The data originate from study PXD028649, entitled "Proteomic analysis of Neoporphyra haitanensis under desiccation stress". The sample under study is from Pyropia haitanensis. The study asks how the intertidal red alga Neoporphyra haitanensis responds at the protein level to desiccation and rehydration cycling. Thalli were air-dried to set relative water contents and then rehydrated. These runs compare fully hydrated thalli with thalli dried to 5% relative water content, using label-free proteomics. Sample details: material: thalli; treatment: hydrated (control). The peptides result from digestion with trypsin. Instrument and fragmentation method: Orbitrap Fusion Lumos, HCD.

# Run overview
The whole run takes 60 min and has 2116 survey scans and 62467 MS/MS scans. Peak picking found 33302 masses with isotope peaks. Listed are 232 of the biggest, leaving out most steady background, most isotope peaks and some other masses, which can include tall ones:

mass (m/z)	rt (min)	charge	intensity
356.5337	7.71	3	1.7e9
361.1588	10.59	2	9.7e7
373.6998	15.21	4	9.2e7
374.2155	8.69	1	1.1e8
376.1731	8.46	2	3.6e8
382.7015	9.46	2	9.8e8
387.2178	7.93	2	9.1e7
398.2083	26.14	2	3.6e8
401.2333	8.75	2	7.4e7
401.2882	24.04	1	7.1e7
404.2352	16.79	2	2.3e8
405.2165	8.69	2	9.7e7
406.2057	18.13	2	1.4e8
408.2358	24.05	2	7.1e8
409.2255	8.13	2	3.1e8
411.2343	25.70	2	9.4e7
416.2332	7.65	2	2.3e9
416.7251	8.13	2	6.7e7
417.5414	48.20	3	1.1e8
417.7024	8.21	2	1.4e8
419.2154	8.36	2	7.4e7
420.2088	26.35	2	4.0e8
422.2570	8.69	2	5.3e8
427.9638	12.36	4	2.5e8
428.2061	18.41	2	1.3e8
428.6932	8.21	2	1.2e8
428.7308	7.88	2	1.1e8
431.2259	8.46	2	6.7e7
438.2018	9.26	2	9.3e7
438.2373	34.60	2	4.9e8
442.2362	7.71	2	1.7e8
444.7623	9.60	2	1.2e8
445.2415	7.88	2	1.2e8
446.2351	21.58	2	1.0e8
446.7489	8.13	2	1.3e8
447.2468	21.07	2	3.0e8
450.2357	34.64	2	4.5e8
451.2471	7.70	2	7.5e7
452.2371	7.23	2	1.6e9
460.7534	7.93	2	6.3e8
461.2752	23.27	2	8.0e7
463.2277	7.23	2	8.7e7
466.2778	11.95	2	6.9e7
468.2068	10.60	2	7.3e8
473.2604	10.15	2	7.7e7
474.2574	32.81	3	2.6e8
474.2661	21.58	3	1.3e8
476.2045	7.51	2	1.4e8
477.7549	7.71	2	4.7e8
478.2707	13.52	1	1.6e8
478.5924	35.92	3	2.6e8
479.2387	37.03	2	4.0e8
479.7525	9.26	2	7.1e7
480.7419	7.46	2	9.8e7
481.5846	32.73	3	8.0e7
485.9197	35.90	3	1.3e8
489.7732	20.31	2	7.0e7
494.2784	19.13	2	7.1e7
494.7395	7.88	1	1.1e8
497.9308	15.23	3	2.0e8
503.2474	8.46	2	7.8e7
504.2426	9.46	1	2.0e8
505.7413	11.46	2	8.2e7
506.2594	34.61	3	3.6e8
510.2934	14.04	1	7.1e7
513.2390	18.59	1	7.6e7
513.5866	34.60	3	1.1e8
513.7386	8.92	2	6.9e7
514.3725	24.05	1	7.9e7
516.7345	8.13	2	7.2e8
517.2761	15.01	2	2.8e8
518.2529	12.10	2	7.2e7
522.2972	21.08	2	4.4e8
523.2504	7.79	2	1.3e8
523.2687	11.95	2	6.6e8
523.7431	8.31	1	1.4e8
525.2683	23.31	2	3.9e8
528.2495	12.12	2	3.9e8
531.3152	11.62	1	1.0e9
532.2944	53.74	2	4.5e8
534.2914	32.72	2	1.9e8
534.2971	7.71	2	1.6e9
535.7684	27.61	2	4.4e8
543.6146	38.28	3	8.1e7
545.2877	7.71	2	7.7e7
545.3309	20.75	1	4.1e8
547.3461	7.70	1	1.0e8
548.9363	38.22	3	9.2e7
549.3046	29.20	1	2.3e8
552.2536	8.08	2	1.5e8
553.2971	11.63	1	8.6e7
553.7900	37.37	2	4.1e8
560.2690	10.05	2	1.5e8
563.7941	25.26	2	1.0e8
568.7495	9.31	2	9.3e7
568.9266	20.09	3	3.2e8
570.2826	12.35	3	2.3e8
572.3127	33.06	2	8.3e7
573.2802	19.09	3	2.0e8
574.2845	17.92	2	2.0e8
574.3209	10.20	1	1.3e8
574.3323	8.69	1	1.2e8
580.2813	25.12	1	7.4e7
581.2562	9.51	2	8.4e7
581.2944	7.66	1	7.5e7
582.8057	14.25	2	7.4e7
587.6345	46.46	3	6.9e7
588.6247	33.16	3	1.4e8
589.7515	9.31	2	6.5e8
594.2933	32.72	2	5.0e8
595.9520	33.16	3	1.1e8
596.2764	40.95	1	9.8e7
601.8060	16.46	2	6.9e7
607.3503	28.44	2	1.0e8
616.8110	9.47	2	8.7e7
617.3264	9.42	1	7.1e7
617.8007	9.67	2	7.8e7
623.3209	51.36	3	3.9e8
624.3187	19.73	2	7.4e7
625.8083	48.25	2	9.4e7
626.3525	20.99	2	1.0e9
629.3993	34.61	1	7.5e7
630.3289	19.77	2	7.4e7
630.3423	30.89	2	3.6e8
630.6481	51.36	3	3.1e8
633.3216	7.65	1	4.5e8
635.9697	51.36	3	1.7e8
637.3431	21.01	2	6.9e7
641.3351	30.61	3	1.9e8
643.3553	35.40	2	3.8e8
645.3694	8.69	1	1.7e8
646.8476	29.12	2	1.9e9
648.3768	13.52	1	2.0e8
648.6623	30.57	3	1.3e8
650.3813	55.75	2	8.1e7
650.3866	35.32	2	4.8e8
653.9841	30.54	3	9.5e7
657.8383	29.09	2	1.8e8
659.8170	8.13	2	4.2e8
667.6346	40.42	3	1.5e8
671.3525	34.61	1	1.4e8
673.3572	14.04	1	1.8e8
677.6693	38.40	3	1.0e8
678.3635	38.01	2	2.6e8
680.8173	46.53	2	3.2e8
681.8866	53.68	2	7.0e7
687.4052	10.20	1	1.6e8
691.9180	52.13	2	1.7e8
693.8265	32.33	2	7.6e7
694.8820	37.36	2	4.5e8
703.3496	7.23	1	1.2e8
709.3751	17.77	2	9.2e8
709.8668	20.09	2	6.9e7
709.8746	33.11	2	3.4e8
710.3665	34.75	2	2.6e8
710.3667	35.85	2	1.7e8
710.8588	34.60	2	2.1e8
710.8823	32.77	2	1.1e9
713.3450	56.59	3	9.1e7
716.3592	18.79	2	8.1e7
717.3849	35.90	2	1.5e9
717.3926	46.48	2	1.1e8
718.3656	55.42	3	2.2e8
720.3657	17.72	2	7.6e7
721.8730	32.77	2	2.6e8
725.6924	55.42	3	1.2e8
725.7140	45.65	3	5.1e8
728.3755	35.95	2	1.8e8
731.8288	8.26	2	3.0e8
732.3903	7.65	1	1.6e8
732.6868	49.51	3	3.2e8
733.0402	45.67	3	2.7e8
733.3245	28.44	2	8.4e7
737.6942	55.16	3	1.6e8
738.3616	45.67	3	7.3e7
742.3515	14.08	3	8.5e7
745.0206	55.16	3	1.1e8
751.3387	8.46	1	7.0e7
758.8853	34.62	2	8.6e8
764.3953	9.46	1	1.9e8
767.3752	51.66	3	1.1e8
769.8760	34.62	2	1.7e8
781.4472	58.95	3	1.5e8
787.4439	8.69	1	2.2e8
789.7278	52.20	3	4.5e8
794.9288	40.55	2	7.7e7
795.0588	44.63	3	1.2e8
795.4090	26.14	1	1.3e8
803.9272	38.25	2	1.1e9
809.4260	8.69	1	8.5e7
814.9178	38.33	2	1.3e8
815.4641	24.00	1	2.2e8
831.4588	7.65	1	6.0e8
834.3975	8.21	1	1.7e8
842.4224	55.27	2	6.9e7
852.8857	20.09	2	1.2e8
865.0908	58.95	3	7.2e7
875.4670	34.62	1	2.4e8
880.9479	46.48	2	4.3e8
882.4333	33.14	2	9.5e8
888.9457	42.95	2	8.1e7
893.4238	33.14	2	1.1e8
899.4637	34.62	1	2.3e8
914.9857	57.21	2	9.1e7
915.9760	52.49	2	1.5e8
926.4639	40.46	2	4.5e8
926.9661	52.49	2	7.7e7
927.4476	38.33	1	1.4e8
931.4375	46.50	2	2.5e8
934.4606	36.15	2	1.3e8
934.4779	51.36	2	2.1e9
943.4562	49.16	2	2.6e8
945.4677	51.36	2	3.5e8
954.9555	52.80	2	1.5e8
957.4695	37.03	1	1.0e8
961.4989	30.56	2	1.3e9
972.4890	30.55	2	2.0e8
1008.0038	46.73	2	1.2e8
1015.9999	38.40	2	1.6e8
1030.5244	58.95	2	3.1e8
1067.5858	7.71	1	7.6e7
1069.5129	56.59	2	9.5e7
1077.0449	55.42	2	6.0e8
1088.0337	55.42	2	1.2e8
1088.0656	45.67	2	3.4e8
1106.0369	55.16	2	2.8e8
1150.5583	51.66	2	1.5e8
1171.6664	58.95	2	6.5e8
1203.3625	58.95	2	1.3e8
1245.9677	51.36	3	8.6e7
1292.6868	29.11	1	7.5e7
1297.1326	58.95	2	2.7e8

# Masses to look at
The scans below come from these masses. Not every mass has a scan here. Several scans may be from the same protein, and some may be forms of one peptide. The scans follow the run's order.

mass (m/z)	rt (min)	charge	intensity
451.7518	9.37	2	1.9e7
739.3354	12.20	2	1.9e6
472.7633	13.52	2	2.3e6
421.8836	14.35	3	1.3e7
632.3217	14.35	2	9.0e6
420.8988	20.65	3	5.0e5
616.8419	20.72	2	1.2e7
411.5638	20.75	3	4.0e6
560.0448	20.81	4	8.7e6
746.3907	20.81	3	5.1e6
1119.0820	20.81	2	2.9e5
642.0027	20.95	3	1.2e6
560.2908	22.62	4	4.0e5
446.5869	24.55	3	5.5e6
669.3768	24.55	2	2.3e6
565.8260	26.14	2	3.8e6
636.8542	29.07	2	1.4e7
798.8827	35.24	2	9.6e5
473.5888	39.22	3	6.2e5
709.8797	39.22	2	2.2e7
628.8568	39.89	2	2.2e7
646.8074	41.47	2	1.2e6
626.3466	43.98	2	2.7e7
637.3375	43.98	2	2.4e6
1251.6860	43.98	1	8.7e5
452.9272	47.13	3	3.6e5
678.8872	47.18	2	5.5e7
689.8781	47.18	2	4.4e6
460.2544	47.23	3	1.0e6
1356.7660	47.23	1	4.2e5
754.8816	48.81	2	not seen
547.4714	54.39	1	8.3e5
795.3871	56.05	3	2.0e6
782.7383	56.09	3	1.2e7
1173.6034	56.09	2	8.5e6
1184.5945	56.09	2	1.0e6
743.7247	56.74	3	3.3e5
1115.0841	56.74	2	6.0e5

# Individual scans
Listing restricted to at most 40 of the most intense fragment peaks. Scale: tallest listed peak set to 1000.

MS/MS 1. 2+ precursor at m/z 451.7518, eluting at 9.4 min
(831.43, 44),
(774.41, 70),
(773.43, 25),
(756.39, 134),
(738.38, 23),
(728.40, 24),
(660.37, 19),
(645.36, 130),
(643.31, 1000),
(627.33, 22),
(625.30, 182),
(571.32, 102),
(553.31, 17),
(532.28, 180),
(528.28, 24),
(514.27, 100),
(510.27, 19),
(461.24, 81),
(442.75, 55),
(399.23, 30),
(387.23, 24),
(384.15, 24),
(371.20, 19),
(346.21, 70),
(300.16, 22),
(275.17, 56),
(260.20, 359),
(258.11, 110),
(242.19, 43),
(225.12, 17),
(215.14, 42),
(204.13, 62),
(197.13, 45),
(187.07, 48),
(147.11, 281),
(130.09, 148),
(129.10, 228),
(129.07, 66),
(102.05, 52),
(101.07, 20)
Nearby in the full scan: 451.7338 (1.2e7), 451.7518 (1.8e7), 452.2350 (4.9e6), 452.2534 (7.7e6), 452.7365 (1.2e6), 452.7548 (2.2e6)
Assignments: 147.11 y1 +K, 260.20 y2 +L, 660.37 y5 +RED, 387.23 y6 2+ +L, 399.23 b3 +ELR, 528.28 b4 +E, 643.31 b5 +D, 756.39 b6 +L, 129.10 y1-H2O, 130.09 y1-NH3, 242.19 y2-H2O, 225.12 b2-H2O, 510.27 b4-H2O, 625.30 b5-H2O, 738.38 b6-H2O, 102.05 a1, 215.14 a2, 728.40 a6, 442.75 prec-H2O 2+, 514.27 internal LRED
Peptide: ELREDLK
Match probability: 99%

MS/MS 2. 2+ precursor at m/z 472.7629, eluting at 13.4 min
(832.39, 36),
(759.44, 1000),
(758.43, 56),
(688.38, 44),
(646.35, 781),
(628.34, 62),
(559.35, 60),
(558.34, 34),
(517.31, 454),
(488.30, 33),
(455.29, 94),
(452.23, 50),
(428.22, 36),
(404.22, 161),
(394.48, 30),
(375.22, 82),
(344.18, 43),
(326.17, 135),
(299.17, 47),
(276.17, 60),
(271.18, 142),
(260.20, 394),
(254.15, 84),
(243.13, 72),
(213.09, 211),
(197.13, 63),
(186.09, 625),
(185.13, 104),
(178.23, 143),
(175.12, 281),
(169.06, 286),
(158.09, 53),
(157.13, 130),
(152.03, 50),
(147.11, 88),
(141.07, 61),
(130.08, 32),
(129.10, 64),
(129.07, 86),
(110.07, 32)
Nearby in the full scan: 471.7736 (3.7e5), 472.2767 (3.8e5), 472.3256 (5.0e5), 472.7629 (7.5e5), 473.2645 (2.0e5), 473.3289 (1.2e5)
Assignments: 175.12 y1 +R, 276.17 y2 +T, 404.22 y3 +Q, 517.31 y4 +I, 646.35 y5 +E, 759.44 y6 +I, 186.09 b2 +GQ, 299.17 b3 +I, 428.22 b4 +E, 628.34 y5-H2O, 169.06 b2-NH3, 158.09 a2, 271.18 a3, 243.13 internal IE
Peptide: GQIEIQTR
Match probability: 99%

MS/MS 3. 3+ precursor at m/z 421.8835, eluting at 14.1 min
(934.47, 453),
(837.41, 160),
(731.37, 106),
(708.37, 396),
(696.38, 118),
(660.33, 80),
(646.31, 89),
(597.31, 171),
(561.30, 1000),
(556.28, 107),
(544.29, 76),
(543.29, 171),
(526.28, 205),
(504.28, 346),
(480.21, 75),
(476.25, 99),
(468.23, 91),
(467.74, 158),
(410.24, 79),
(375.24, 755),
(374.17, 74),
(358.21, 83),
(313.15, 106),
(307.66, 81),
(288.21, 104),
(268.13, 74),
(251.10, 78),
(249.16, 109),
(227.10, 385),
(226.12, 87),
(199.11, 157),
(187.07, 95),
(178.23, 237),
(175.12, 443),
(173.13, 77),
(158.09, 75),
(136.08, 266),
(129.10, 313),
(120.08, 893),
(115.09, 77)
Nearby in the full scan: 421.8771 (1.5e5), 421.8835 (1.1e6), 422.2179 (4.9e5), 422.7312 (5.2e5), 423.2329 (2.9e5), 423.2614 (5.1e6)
Assignments: 175.12 y1 +R, 288.21 y2 +I, 375.24 y3 +S, 504.28 y4 +E, 561.30 y5 +G, 708.37 y6 +F, 837.41 y7 +E, 934.47 y8 +P, 467.74 y8 2+, 556.28 b5, 158.09 y1-NH3, 358.21 y3-NH3, 543.29 y5-H2O, 313.15 b3-NH3, 480.21 b9-NH3 2+, 187.07 internal GE, 199.11 internal PE-CO, 227.10 internal PE, 374.17 internal PEF, 120.08 immonium F
Peptide: NSKPEFGESIR
Match probability: 99%

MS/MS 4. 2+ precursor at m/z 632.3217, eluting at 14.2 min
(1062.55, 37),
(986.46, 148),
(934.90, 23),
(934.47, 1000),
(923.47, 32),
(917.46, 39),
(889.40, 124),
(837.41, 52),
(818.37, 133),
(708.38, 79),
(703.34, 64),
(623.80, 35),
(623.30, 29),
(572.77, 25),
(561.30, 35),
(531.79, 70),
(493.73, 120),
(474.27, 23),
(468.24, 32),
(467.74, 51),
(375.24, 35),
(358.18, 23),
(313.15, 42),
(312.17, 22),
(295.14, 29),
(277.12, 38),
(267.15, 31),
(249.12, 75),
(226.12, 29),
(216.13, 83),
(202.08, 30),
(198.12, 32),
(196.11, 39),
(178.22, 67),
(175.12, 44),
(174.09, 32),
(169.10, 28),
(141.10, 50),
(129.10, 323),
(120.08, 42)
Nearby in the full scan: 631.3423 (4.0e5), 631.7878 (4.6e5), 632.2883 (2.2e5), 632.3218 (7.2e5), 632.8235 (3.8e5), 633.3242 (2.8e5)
The same neutral mass as scan 3, in a different charge state and at about the same time. Shared peaks include scan 3's y1, y3, y5, y6, y7, y8 and y8 2+.
Assignments: 175.12 y1 +R, 375.24 y3 +SI, 561.30 y5 +GE, 708.38 y6 +F, 837.41 y7 +E, 934.47 y8 +P, 467.74 y8 2+, 1062.55 y9 +K, 531.79 y9 2+, 202.08 b2 +NS, 703.34 b6, 889.40 b8 +GE, 312.17 b3-H2O, 313.15 b3-NH3, 174.09 a2, 623.80 prec-NH3 2+, 198.12 internal SK-H2O, 216.13 internal SK, 249.12 internal EF-CO, 277.12 internal EF, 120.08 immonium F
Peptide: NSKPEFGESIR
Match probability: 99%

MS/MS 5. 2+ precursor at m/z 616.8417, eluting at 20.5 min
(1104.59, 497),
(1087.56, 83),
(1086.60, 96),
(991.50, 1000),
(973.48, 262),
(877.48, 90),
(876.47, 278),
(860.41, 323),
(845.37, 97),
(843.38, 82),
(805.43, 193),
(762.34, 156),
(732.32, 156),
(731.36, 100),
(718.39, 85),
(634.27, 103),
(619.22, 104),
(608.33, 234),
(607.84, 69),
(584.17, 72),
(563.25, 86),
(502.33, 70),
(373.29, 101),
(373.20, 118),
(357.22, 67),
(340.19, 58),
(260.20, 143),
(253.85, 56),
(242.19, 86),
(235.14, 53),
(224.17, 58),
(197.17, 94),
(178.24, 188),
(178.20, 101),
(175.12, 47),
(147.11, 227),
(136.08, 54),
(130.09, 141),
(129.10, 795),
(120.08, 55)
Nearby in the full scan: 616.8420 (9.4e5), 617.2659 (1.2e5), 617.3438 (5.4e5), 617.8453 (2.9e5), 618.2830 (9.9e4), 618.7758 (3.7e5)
Assignments: 147.11 y1 +K, 260.20 y2 +L, 502.33 y4 +EL, 718.39 y6 +SE, 805.43 y7 +S, 876.47 y8 +A, 991.50 y9 +D, 1104.59 y10 +L, 242.19 b2 +KL, 357.22 b3 +D, 731.36 b7, 860.41 b8 +E, 973.48 b9 +L, 129.10 y1-H2O, 130.09 y1-NH3, 1087.56 y10-NH3, 224.17 b2-H2O, 340.19 b3-NH3, 843.38 b8-NH3, 607.84 prec-H2O 2+, 608.33 prec-NH3 2+
Peptide: KLDASSEELLK
Match probability: 99%

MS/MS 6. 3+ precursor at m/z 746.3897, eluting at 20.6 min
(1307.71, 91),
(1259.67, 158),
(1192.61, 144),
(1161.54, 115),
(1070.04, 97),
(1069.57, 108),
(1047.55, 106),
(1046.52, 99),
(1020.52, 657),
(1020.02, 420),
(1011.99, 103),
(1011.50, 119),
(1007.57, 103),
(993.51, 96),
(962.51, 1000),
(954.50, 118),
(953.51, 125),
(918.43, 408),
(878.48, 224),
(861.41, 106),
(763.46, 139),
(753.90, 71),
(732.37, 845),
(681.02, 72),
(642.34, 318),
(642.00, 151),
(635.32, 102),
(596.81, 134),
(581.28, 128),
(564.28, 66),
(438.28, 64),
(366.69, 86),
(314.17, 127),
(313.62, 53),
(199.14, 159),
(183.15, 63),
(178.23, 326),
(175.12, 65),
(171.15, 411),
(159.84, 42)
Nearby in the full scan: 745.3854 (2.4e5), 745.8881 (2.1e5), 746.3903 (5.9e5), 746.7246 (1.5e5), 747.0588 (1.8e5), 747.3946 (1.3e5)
Assignments: 175.12 y1 +R, 564.28 y5, 635.32 y6 +A, 732.37 y7 +P, 366.69 y7 2+, 861.41 y8 +E, 918.43 y9 +G, 1046.52 y10 +K, 1161.54 y11 +D, 581.28 y11 2+, 962.51 y18 2+, 1020.02 y19 2+ +D, 1069.57 y20 2+ +V, 199.14 b2 +VV, 314.17 b3 +D, 953.51 y18-H2O 2+, 1011.50 y19-NH3 2+, 171.15 a2, 1020.52 y19 2+ 13C
Peptide: VVDPLARPIDDKGEPASNSTR
Match probability: 99%

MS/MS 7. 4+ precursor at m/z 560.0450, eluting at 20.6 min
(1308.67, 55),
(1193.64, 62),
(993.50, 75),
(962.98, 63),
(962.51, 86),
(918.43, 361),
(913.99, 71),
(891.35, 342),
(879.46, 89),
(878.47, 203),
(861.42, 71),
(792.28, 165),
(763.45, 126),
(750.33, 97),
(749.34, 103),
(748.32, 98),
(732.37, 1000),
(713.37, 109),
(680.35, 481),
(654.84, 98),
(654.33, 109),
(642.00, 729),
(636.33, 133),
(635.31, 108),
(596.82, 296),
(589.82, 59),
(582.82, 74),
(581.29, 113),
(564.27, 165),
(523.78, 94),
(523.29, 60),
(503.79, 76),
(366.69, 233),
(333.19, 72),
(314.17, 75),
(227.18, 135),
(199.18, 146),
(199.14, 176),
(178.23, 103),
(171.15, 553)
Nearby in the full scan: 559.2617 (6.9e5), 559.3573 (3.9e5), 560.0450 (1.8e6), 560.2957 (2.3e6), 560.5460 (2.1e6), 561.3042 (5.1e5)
Same neutral mass as scan 6, at another charge and at about the same time. Shared peaks include that scan's y5, y6, y7, y7 2+, y8, y9, y11 2+ and y18 2+.
Assignments: 564.27 y5, 635.31 y6 +A, 732.37 y7 +P, 366.69 y7 2+, 861.42 y8 +E, 918.43 y9 +G, 581.29 y11 2+ +DK, 913.99 y17 2+, 962.51 y18 2+ +P, 642.00 y18 3+, 680.35 y19 3+ +D, 713.37 y20 3+ +V, 199.14 b2 +VV, 314.17 b3 +D, 171.15 a2
Peptide: VVDPLARPIDDKGEPASNSTR
Match probability: 99%

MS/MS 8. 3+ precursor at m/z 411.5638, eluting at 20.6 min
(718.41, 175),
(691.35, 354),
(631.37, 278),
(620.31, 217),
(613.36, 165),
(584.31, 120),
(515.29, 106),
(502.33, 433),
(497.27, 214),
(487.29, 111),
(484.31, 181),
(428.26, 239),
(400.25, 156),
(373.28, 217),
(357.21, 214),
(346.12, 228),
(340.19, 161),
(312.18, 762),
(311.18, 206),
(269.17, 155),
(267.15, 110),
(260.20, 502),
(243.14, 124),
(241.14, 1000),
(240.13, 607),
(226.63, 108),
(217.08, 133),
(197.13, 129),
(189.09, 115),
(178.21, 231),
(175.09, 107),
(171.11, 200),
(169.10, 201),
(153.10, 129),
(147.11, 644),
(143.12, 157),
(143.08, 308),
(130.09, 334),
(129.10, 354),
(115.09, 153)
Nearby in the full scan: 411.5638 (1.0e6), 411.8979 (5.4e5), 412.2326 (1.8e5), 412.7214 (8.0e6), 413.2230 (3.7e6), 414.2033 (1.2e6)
Same neutral mass as scan 5, at another charge and at about the same time. The peaks in common include that scan's b3, y1, y2, y4 and y6.
Assignments: 147.11 y1 +K, 260.20 y2 +L, 373.28 y3 +L, 502.33 y4 +E, 631.37 y5 +E, 718.41 y6 +S, 357.21 b3 +KLD, 428.26 b4 +A, 515.29 b5 +S, 129.10 y1-H2O, 130.09 y1-NH3, 484.31 y4-H2O, 613.36 y5-H2O, 340.19 b3-NH3, 497.27 b5-H2O, 584.31 b6-H2O, 487.29 a5, 346.12 internal SEE
Peptide: KLDASSEELLK
Match probability: 99%

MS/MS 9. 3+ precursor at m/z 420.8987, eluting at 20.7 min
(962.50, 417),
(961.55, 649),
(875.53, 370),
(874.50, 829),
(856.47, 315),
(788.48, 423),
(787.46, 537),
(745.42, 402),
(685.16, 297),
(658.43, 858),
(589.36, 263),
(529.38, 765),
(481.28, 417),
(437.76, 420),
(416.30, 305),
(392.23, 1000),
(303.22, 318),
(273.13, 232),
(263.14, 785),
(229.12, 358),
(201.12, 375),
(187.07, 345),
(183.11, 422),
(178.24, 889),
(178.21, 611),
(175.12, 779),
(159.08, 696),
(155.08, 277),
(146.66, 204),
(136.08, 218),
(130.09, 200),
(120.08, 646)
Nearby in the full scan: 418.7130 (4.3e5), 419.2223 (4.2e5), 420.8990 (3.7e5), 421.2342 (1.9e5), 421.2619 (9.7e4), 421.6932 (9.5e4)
Assignments: 175.12 y1 +R, 303.22 y2 +K, 416.30 y3 +L, 529.38 y4 +L, 658.43 y5 +E, 787.46 y6 +E, 874.50 y7 +S, 437.76 y7 2+, 961.55 y8 +S, 481.28 y8 2+, 229.12 b2 +LD, 201.12 a2, 159.08 internal AS, 187.07 internal DA
Peptide: LDASSEELLKR
Match probability: 99%

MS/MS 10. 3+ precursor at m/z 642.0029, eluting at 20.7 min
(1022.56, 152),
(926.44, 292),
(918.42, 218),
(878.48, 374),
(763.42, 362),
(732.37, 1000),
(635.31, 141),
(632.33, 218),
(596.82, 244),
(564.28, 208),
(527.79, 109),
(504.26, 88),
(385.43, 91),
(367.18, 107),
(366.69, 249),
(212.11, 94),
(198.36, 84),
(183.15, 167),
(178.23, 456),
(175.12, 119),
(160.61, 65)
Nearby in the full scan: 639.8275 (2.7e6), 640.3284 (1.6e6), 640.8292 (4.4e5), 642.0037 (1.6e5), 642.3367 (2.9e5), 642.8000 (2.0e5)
Compared with scan 6, this peptide measures about 313.16 Da lighter. Shared peaks include scan 6's y1, y5, y6, y7, y7 2+ and y9.
Assignments: 175.12 y1 +R, 564.28 y5, 635.31 y6 +A, 732.37 y7 +P, 366.69 y7 2+, 918.42 y9 +GE, 878.48 b8, 596.82 b11 2+ +KGE, 183.15 a2
Peptide: PLARPIDDKGEPASNSTR
Match probability: 90%

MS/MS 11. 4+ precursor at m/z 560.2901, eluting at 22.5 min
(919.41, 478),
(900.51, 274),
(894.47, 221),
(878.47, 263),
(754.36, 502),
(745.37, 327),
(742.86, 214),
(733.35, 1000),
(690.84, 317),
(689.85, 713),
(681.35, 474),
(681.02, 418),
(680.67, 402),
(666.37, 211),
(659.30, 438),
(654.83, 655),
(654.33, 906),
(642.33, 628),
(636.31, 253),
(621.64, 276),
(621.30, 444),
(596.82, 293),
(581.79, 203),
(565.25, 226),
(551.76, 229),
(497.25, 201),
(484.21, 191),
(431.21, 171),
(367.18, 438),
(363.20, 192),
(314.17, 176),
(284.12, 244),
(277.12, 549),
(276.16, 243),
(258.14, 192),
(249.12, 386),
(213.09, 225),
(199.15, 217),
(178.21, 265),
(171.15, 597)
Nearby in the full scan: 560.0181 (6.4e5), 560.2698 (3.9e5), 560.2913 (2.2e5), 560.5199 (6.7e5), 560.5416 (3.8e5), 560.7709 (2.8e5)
Compared with scan 7, the neutral mass is about 0.98 Da heavier. The peaks in common include that scan's b2 and b3. Shifted by that mass, divided by the ion's charge: that scan's y5 to 565.25, y7 to 733.35, y7 2+ to 367.18, y9 to 919.41, y18 3+ to 642.33.
Assignments: 363.20 y3 +STR, 565.25 y5 +SN(deam), 636.31 y6 +A, 733.35 y7 +P, 367.18 y7 2+, 919.41 y9 +GE, 642.33 y18 3+, 680.67 y19 3+ +D, 199.15 b2 +VV, 314.17 b3 +D, 171.15 a2, 284.12 internal GEP
Peptide: VVDPLARPIDDKGEPASN(deam)STR
Match probability: 85%
Close rivals: something unlisted 15%

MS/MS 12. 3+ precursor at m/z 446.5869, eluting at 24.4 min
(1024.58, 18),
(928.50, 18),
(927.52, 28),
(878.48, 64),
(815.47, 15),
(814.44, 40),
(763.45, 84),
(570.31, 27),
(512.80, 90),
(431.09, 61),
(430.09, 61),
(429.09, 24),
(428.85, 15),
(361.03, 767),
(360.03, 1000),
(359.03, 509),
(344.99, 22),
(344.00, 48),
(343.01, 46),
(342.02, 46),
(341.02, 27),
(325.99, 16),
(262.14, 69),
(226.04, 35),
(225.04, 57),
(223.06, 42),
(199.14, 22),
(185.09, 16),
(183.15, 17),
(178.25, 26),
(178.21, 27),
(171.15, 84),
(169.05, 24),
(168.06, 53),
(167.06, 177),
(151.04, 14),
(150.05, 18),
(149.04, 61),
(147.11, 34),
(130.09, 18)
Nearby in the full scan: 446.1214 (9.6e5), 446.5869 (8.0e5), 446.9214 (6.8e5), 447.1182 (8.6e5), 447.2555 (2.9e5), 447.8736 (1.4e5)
Compared with scan 6, this peptide measures about 899.41 Da lighter. Recurring here: that scan's b2. Shifted by that mass, divided by the ion's charge: scan 6's y10 to 147.11 (y1 here), y11 to 262.14 (y2 here), y18 2+ to 512.80 (y9 2+ here), y19 2+ to 570.31 (y10 2+ here).
Assignments: 147.11 y1 +K, 262.14 y2 +D, 814.44 y7, 927.52 y8 +L, 1024.58 y9 +P, 512.80 y9 2+, 570.31 y10 2+ +D, 199.14 b2 +VV, 130.09 y1-NH3, 171.15 a2
Peptide: VVDPLARPIDDK
Match probability: 90%

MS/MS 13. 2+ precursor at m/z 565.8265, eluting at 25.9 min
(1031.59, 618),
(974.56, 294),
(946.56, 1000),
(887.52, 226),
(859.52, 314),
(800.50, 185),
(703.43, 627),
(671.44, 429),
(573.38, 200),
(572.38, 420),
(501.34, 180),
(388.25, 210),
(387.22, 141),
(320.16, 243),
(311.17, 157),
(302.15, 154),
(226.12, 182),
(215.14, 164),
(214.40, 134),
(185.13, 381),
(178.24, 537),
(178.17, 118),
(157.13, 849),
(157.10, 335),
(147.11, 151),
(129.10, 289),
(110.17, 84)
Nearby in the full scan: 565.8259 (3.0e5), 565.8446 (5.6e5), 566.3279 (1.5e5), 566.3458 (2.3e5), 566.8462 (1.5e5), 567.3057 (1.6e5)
Assignments: 147.11 y1 +K, 388.25 y3 +LQ, 501.34 y4 +L, 572.38 y5 +A, 671.44 y6 +V, 800.50 y7 +E, 887.52 y8 +S, 974.56 y9 +S, 1031.59 y10 +G, 157.10 b2 +VG, 226.12 b3-H2O, 129.10 a2, 157.13 internal AL-CO, 185.13 internal AL
Peptide: VGSSEVALLQK
Match probability: 99%

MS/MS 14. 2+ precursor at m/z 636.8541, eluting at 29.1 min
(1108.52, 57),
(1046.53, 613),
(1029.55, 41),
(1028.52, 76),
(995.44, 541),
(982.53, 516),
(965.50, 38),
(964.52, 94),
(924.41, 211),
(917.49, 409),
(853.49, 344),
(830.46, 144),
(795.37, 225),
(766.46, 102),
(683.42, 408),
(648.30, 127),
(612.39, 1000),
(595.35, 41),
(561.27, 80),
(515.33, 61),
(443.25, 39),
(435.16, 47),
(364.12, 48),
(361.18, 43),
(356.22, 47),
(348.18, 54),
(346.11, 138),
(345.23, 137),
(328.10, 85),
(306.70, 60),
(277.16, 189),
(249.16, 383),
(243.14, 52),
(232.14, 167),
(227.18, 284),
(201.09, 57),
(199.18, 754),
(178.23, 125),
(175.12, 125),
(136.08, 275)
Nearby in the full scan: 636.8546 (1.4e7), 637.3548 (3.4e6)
Assignments: 175.12 y1 +R, 232.14 y2 +G, 345.23 y3 +I, 515.33 y5 +GI, 612.39 y6 +P, 306.70 y6 2+, 683.42 y7 +A, 830.46 y8 +M(ox), 917.49 y9 +S, 1046.53 y10 +E, 227.18 b2 +LI, 356.22 b3 +E, 443.25 b4 +S, 595.35 y6-NH3, 766.46 y8-CH4SO, 853.49 y9-CH4SO, 982.53 y10-CH4SO, 1028.52 y10-H2O, 199.18 a2, 243.14 internal IE, 435.16 internal ESM(ox)A
Peptide: LIESM(ox)APGIIGR
Match probability: 99%
Probably co-isolated: YLAEFSAEADR, charge 2, m/z 636.30; its peaks: 277.16 b2, 361.18 y3, 561.27 y5, 648.30 y6, 795.37 y7, 924.41 y8, 995.44 y9, 1108.52 y10

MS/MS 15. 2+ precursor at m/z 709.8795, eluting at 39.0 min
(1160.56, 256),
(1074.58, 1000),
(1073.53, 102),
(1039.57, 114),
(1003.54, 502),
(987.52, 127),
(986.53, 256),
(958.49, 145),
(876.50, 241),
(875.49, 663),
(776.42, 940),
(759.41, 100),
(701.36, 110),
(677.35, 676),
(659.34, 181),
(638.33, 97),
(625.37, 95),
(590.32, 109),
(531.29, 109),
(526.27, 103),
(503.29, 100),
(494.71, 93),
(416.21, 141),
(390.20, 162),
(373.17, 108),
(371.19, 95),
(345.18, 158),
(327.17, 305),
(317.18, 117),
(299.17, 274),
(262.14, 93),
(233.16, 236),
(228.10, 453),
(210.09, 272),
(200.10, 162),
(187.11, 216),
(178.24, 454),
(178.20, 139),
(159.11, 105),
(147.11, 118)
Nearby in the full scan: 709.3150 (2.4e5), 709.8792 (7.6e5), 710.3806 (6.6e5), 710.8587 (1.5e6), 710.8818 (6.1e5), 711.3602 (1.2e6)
Assignments: 147.11 y1 +K, 262.14 y2 +D, 390.20 y3 +Q, 503.29 y4 +L, 590.32 y5 +S, 677.35 y6 +S, 776.42 y7 +V, 875.49 y8 +V, 1003.54 y9 +Q, 1074.58 y10 +A, 345.18 b4, 416.21 b5 +A, 373.17 y3-NH3, 659.34 y6-H2O, 986.53 y9-NH3, 228.10 b3-H2O, 327.17 b4-H2O, 526.27 b6-H2O, 701.36 prec-NH3 2+, 159.11 internal SV-CO, 187.11 internal SV, 200.10 internal AQ
Peptide: ASSVAQVVSSLQDK
Match probability: 99%

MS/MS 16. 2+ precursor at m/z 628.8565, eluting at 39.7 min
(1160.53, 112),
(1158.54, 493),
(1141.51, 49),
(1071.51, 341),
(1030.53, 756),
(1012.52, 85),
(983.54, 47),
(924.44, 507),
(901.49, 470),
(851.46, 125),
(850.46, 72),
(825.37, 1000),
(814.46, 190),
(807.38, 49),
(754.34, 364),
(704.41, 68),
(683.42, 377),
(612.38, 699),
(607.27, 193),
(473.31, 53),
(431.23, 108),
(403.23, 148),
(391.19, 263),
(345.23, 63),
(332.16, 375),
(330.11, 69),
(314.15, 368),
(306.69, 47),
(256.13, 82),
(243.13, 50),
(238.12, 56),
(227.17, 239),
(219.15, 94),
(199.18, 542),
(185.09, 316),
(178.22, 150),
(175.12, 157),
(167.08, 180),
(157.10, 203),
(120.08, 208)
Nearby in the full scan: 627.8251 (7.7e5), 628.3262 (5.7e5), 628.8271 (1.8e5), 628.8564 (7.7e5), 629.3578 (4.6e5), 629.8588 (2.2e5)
Compared with scan 14, this peptide measures about 16.00 Da lighter. Recurring here: scan 14's b2, y1, y3, y6, y6 2+ and y7. Shifted by that mass: scan 14's y8 to 814.46, y9 to 901.49, y10 to 1030.53.
Assignments: 175.12 y1 +R, 345.23 y3 +IG, 612.38 y6 +PGI, 306.69 y6 2+, 683.42 y7 +A, 814.46 y8 +M, 901.49 y9 +S, 1030.53 y10 +E, 227.17 b2 +LI, 1012.52 y10-H2O, 199.18 a2
Peptide: LIESMAPGIIGR
Match probability: 99%

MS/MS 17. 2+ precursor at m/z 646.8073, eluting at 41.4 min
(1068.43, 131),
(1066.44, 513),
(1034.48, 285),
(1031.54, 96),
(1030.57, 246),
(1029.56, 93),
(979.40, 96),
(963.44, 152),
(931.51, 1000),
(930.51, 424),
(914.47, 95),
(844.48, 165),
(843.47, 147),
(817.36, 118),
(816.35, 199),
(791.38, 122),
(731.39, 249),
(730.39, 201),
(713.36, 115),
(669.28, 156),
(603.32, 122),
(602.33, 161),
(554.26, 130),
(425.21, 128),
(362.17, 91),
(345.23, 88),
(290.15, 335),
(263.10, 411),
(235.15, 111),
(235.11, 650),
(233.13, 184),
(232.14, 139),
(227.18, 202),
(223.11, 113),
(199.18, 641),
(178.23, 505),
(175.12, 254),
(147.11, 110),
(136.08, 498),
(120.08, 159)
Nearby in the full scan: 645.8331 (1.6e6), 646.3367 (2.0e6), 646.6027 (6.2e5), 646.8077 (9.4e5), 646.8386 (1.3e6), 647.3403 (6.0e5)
Assignments: 147.11 y1 +K, 425.21 y3 +YD, 554.26 y4 +E, 669.28 y5 +D, 816.35 y6 +F, 979.40 y7 +Y, 1066.44 y8 +S, 227.18 b2 +LL, 199.18 a2, 120.08 immonium F, 136.08 immonium Y
Peptide: LLSYFDEYDK
Match probability: 99%
Probably co-isolated: DFVSLQQEIGR, charge 2, m/z 646.34; its peaks: 175.12 y1, 232.14 y2, 263.10 b2, 345.23 y3, 362.17 b3, 602.33 y5, 730.39 y6, 843.47 y7, 930.51 y8

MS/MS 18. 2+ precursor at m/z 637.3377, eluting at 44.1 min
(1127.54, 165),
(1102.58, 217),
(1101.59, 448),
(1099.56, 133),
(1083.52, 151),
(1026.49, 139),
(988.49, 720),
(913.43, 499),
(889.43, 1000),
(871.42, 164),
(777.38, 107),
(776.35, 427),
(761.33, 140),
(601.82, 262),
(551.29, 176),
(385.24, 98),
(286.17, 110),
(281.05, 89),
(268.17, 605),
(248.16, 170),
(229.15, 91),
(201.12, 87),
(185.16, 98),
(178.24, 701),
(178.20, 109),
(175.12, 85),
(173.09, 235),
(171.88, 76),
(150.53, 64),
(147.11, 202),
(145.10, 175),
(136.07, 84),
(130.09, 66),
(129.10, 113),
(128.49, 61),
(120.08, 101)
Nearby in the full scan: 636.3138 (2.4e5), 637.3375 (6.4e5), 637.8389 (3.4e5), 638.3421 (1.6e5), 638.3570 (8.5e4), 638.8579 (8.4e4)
Assignments: 147.11 y1 +K, 248.16 y2 +T, 776.35 y6, 889.43 y7 +I, 988.49 y8 +V, 1101.59 y9 +L, 551.29 y9 2+, 601.82 y10 2+ +T, 173.09 b2 +AT, 286.17 b3 +L, 385.24 b4 +V, 913.43 b8, 1127.54 b10 +LT, 129.10 y1-H2O, 130.09 y1-NH3, 871.42 y7-H2O, 268.17 b3-H2O, 145.10 a2, 1099.56 a10, 136.07 immonium Y
Peptide: ATLVIYDDLTK with a sodium ion in place of a proton (+21.982 Da) (unlocalised)
Match probability: 90%

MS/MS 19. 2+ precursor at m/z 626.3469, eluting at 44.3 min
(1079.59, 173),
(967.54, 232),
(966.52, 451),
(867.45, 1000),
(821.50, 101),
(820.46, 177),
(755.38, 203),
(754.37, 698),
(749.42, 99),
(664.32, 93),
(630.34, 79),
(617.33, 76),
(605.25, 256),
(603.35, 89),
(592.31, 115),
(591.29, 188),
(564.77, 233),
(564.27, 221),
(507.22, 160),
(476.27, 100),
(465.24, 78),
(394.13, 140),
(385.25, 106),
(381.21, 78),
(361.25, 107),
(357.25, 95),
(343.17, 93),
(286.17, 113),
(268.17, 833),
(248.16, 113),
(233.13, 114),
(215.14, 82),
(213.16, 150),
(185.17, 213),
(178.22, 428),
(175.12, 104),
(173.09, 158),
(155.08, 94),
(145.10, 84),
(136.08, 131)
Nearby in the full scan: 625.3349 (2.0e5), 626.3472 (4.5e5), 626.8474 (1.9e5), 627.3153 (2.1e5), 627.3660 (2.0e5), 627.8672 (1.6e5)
Against scan 18, the neutral mass is about 21.98 Da lighter. The peaks in common include that scan's b2, b3, b4 and y2. Moved by the same mass: scan 18's y6 to 754.37, y7 to 867.45, y8 to 966.52, y9 to 1079.59.
Assignments: 248.16 y2 +TK, 361.25 y3 +L, 476.27 y4 +D, 591.29 y5 +D, 754.37 y6 +Y, 867.45 y7 +I, 966.52 y8 +V, 1079.59 y9 +L, 173.09 b2 +AT, 286.17 b3 +L, 385.25 b4 +V, 155.08 b2-H2O, 268.17 b3-H2O, 145.10 a2, 185.17 internal LV-CO, 213.16 internal LV, 215.14 internal TL, 394.13 internal YDD, 136.08 immonium Y
Peptide: ATLVIYDDLTK
Match probability: 99%

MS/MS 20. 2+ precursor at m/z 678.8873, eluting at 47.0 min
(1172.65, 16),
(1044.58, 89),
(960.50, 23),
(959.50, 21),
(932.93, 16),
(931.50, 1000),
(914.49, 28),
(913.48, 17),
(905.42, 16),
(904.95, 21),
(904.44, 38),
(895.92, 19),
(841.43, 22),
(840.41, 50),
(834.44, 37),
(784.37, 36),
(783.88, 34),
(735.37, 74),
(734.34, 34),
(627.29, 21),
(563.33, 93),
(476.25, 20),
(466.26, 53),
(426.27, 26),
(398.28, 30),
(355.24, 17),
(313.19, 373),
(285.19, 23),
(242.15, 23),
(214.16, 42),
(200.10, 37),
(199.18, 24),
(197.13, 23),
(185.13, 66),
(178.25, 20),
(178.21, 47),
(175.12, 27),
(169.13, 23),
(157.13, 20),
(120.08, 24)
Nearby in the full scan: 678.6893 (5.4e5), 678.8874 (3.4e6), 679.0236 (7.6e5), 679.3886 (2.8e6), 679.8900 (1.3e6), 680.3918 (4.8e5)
Assignments: 175.12 y1 +R, 563.33 y5, 735.37 y7 +GD, 834.44 y8 +V, 931.50 y9 +P, 466.26 y9 2+, 1044.58 y10 +I, 1172.65 y11 +Q, 185.13 b2 +IA, 313.19 b3 +Q, 426.27 b4 +I, 913.48 y9-H2O, 914.49 y9-NH3, 157.13 a2, 285.19 a3, 398.28 a4, 169.13 internal PV-CO, 197.13 internal PV, 200.10 internal AQ, 214.16 internal QI-CO, 242.15 internal QI, 120.08 immonium F
Peptide: IAQIPVGDAFLGR
Match probability: 99%

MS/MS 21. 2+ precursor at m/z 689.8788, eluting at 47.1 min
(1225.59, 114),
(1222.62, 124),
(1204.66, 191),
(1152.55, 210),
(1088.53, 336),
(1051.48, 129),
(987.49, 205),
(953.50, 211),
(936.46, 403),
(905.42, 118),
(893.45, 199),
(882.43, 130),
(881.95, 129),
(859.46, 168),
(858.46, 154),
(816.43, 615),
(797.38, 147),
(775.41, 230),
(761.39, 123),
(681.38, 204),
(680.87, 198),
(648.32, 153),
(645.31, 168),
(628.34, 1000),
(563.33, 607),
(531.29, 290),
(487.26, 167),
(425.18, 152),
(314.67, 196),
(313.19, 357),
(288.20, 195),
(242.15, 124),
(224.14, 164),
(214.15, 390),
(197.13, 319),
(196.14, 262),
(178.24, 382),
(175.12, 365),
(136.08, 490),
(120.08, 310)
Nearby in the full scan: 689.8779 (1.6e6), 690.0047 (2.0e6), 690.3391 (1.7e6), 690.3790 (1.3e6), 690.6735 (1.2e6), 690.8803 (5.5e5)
Assignments: nothing assigned
Peptide: no reliable match

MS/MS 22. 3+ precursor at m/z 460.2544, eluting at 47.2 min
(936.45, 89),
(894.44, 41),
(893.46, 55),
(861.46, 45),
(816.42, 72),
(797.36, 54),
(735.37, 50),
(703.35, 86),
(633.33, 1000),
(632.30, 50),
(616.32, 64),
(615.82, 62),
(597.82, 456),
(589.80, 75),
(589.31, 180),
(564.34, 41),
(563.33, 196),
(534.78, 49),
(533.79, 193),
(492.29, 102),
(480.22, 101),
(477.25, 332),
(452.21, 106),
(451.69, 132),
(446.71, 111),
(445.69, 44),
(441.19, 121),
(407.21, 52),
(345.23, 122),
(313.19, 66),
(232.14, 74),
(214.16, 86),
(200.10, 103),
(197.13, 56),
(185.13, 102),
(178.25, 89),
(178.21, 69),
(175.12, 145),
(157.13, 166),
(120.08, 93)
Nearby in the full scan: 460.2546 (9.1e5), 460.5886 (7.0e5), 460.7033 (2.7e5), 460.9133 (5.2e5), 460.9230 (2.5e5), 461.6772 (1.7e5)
Relative to scan 20, the neutral mass is about 21.98 Da heavier. The peaks in common include scan 20's b2, b3, y1 and y5. Shifted by that mass, divided by the ion's charge: scan 20's y9 2+ to 477.25.
Assignments: 175.12 y1 +R, 232.14 y2 +G, 345.23 y3 +L, 492.29 y4 +F, 563.33 y5 +A, 477.25 y9 2+, 533.79 y10 2+ +I, 597.82 y11 2+ +Q, 633.33 y12 2+ +A, 185.13 b2 +IA, 313.19 b3 +Q, 816.42 b8, 936.45 y9-NH3, 589.31 y11-NH3 2+, 157.13 a2, 197.13 internal PV, 200.10 internal AQ, 120.08 immonium F
Peptide: IAQIPVGDAFLGR + a sodium ion in place of a proton (+21.982 Da) (site open)
Match probability: 90%

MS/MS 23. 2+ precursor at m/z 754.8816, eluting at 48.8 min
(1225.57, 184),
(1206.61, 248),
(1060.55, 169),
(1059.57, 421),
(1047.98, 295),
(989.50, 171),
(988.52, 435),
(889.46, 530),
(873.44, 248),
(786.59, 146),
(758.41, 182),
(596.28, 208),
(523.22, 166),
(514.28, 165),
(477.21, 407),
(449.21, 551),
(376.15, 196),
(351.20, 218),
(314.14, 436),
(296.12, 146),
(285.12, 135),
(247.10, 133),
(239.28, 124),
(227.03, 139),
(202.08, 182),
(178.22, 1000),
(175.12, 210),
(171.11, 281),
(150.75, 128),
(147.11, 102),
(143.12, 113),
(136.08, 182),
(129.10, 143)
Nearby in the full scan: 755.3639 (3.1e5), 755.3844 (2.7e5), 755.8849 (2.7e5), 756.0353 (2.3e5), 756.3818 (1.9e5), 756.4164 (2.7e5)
Assignments: nothing assigned
Peptide: unidentified

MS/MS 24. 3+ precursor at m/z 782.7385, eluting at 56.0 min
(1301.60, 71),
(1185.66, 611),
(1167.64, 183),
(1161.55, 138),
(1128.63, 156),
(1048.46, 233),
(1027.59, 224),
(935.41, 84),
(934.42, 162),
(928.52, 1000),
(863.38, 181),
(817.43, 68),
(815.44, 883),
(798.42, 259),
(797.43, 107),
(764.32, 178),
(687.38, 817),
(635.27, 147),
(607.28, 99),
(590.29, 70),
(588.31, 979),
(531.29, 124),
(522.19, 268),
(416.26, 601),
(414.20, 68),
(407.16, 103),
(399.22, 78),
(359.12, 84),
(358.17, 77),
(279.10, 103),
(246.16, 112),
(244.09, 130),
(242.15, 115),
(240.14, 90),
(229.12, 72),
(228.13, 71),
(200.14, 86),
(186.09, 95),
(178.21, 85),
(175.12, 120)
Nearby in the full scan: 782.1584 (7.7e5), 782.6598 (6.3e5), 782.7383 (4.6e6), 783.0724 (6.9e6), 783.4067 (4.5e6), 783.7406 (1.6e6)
Assignments: 175.12 y1 +R, 246.16 y2 +A, 416.26 y4 +GI, 531.29 y5 +D, 588.31 y6 +G, 687.38 y7 +V, 815.44 y8 +Q, 928.52 y9 +L, 1027.59 y10 +V, 1128.63 y11 +T, 1185.66 y12 +G, 279.10 b2 +YD, 407.16 b3 +Q, 522.19 b4 +D, 635.27 b5 +I, 764.32 b6 +E, 863.38 b7 +V, 934.42 b8 +A, 1048.46 b9 +N, 1161.55 b10 +I, 797.43 y8-H2O, 798.42 y8-NH3, 1167.64 y12-H2O, 1301.60 b12-H2O, 607.28 a5, 186.09 internal AN, 200.14 internal NI-CO, 228.13 internal NI, 242.15 internal LQ, 244.09 internal DQ, 359.12 internal DQD
Peptide: YDQDIEVANIGTVLQVGDGIAR
Match probability: 99%

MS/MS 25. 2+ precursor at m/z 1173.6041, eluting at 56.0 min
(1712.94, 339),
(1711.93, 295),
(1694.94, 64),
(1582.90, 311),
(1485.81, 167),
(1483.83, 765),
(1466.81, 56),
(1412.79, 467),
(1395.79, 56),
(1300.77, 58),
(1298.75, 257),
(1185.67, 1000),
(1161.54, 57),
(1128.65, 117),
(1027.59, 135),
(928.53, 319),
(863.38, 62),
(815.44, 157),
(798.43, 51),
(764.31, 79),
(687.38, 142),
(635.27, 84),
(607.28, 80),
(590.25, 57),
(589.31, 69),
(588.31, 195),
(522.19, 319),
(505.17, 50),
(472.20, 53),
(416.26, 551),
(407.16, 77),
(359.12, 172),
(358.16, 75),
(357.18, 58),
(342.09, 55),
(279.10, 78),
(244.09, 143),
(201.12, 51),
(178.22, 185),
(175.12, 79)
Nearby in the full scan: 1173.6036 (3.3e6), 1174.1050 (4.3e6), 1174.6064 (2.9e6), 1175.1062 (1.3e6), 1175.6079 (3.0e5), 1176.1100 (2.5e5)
Same neutral mass as scan 24, at another charge and at about the same time. Shared peaks include scan 24's y4, y6, y7, y8, y9, y10, y11 and y12.
Assignments: 175.12 y1 +R, 416.26 y4 +GIA, 588.31 y6 +GD, 687.38 y7 +V, 815.44 y8 +Q, 928.53 y9 +L, 1027.59 y10 +V, 1128.65 y11 +T, 1185.67 y12 +G, 1298.75 y13 +I, 1412.79 y14 +N, 1483.83 y15 +A, 1582.90 y16 +V, 1711.93 y17 +E, 279.10 b2 +YD, 407.16 b3 +Q, 522.19 b4 +D, 635.27 b5 +I, 764.31 b6 +E, 863.38 b7 +V, 1161.54 b10 +ANI, 1466.81 y15-NH3, 244.09 internal DQ, 357.18 internal QDI, 358.16 internal DIE, 359.12 internal DQD, 472.20 internal DQDI, 1712.94 y17 13C
Peptide: YDQDIEVANIGTVLQVGDGIAR
Match probability: 99%

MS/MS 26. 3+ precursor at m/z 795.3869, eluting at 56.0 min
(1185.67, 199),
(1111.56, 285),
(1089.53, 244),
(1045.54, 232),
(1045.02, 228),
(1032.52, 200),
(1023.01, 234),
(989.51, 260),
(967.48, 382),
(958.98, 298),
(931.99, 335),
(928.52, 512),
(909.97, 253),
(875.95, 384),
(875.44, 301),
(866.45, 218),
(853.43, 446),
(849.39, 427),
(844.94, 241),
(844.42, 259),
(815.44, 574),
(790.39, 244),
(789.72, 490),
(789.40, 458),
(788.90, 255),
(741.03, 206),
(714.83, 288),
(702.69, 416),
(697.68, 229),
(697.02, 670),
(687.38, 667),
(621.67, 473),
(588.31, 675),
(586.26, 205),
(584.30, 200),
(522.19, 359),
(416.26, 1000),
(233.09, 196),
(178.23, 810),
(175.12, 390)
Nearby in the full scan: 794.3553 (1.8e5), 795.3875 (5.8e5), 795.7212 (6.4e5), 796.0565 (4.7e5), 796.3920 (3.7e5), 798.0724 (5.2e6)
Assignments: 175.12 y1 +R, 416.26 y4 +GIA, 588.31 y6 +GD, 687.38 y7 +V, 815.44 y8 +Q, 928.52 y9 +L, 1185.67 y12 +GTV, 875.44 y17 2+, 931.99 y18 2+ +I, 989.51 y19 2+ +D, 702.69 y20 3+ +Q, 522.19 b4, 866.45 y17-H2O 2+, 1045.02 y20-NH3 2+, 789.72 prec-NH3 3+, 875.95 y17 2+ 13C
Peptide: YDQDIEVANIGTVLQVGDGIAR, carrying a calcium ion in place of two protons (+37.947 Da) at an undetermined site
Match probability: 40%
Close rivals: something unlisted 60%

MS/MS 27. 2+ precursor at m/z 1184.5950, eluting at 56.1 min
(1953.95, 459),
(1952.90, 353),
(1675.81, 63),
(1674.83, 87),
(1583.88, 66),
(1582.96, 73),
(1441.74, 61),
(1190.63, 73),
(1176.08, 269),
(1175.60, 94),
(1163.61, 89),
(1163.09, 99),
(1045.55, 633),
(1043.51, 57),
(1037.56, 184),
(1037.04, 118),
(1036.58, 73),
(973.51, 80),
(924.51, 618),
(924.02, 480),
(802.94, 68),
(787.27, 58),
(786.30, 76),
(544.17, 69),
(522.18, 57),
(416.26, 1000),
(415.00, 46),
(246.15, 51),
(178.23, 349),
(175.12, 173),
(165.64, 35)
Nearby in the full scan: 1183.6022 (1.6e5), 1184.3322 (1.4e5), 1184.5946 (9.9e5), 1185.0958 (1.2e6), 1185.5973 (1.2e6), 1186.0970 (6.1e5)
Assignments: nothing assigned
Peptide: unknown

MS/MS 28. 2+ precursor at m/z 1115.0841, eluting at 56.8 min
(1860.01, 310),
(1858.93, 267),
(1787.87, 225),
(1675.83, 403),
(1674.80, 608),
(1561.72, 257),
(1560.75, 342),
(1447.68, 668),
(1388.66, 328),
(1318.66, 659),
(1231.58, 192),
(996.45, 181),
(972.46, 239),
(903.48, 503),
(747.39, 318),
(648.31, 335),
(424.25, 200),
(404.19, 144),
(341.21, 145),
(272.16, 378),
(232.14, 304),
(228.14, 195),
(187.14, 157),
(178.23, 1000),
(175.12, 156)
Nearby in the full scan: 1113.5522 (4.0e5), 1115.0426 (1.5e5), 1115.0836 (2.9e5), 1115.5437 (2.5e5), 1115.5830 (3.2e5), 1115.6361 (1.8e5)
Assignments: 175.12 y1 +R, 232.14 y2 +G, 404.19 y4 +GD, 648.31 y6 +LM, 747.39 y7 +V, 903.48 y9 +GV, 1318.66 y13, 1447.68 y14 +E, 1560.75 y15 +L, 1674.80 y16 +N, 1787.87 y17 +L, 1858.93 y18 +A, 272.16 b3 +TIG, 424.25 b5-H2O, 187.14 a2
Peptide: TIGVALNLESDNVGVVLMGDGR
Match probability: 99%

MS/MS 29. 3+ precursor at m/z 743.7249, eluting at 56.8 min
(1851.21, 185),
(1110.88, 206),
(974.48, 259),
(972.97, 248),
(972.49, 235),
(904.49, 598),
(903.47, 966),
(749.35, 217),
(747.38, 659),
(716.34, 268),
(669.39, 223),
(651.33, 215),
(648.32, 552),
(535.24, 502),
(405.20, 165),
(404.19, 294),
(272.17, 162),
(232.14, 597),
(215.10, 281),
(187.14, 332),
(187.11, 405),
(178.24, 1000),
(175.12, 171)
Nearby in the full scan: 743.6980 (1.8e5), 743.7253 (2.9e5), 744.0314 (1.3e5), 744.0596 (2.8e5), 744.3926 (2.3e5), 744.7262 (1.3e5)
The same neutral mass as scan 28, at another charge and at about the same time. Recurring here: that scan's y1, y2, y4, y6, y7 and y9.
Assignments: 175.12 y1 +R, 232.14 y2 +G, 404.19 y4 +GD, 535.24 y5 +M, 648.32 y6 +L, 747.38 y7 +V, 903.47 y9 +GV, 669.39 b7, 187.14 a2
Peptide: TIGVALNLESDNVGVVLMGDGR
Match probability: 90%

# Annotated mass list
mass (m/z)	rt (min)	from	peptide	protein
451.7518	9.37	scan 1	ELREDLK	atpA
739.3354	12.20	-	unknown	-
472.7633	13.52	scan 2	GQIEIQTR	Uncharacterized protein (A0ACC3BL26)
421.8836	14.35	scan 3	NSKPEFGESIR	atpA
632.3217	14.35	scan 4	NSKPEFGESIR	atpA
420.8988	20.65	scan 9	LDASSEELLKR	atpA
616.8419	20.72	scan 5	KLDASSEELLK	atpA
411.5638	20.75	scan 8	KLDASSEELLK	atpA
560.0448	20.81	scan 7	VVDPLARPIDDKGEPASNSTR	atpA
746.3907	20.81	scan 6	VVDPLARPIDDKGEPASNSTR	atpA
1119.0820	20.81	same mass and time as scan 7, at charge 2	VVDPLARPIDDKGEPASNSTR	atpA
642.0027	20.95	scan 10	PLARPIDDKGEPASNSTR	atpA
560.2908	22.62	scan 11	VVDPLARPIDDKGEPASN(deam)STR	atpA
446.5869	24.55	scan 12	VVDPLARPIDDK	atpA
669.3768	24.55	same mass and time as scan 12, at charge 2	VVDPLARPIDDK	atpA
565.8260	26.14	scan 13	VGSSEVALLQK	Uncharacterized protein (A0ACC3BL26)
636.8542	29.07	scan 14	LIESM(ox)APGIIGR	atpA
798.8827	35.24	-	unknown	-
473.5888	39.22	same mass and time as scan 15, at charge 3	ASSVAQVVSSLQDK	atpA
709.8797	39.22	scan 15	ASSVAQVVSSLQDK	atpA
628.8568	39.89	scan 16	LIESMAPGIIGR	atpA
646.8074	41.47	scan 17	LLSYFDEYDK	Uncharacterized protein (A0ACC3BL26)
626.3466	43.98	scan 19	ATLVIYDDLTK	atpA
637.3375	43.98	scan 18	ATLVIYDDLTK plus a sodium ion in place of a proton (+21.982 Da), site not determined	atpA
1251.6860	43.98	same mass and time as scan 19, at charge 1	ATLVIYDDLTK	atpA
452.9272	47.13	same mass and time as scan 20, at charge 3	IAQIPVGDAFLGR	atpA
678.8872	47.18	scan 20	IAQIPVGDAFLGR	atpA
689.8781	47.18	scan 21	unknown	-
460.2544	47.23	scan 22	IAQIPVGDAFLGR plus a sodium ion in place of a proton (+21.982 Da), site not determined	atpA
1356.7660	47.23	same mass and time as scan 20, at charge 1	IAQIPVGDAFLGR	atpA
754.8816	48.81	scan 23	unknown	-
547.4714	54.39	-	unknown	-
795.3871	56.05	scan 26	YDQDIEVANIGTVLQVGDGIAR + a calcium ion in place of two protons (+37.947 Da) (site open) (only a guess)	atpA, if the peptide is right
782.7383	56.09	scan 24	YDQDIEVANIGTVLQVGDGIAR	atpA
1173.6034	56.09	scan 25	YDQDIEVANIGTVLQVGDGIAR	atpA
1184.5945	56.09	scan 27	unknown	-
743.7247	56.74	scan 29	TIGVALNLESDNVGVVLMGDGR	atpA
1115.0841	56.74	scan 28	TIGVALNLESDNVGVVLMGDGR	atpA

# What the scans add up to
- Scans 1, 3, 4, 5, 6, 7, 8, 9, 10, 11, 12, 14, 15, 16, 18, 19, 20, 22, 24, 25, 28 and 29: 13 peptides of ATP synthase subunit alpha, chloroplastic (atpA, M9PQN6, Pyropia haitanensis). These scans cover residues 20-41, 60-81, 95-140, 203-216, 256-266, 460-477 and 481-492 of its 504 residues. Scan 26 may belong here too.
- Scans 2, 13 and 17: 3 peptides of Uncharacterized protein (I4F81_001119, A0ACC3BL26, Pyropia yezoensis). These scans cover residues 14-23, 147-154 and 164-174 of its 315 residues.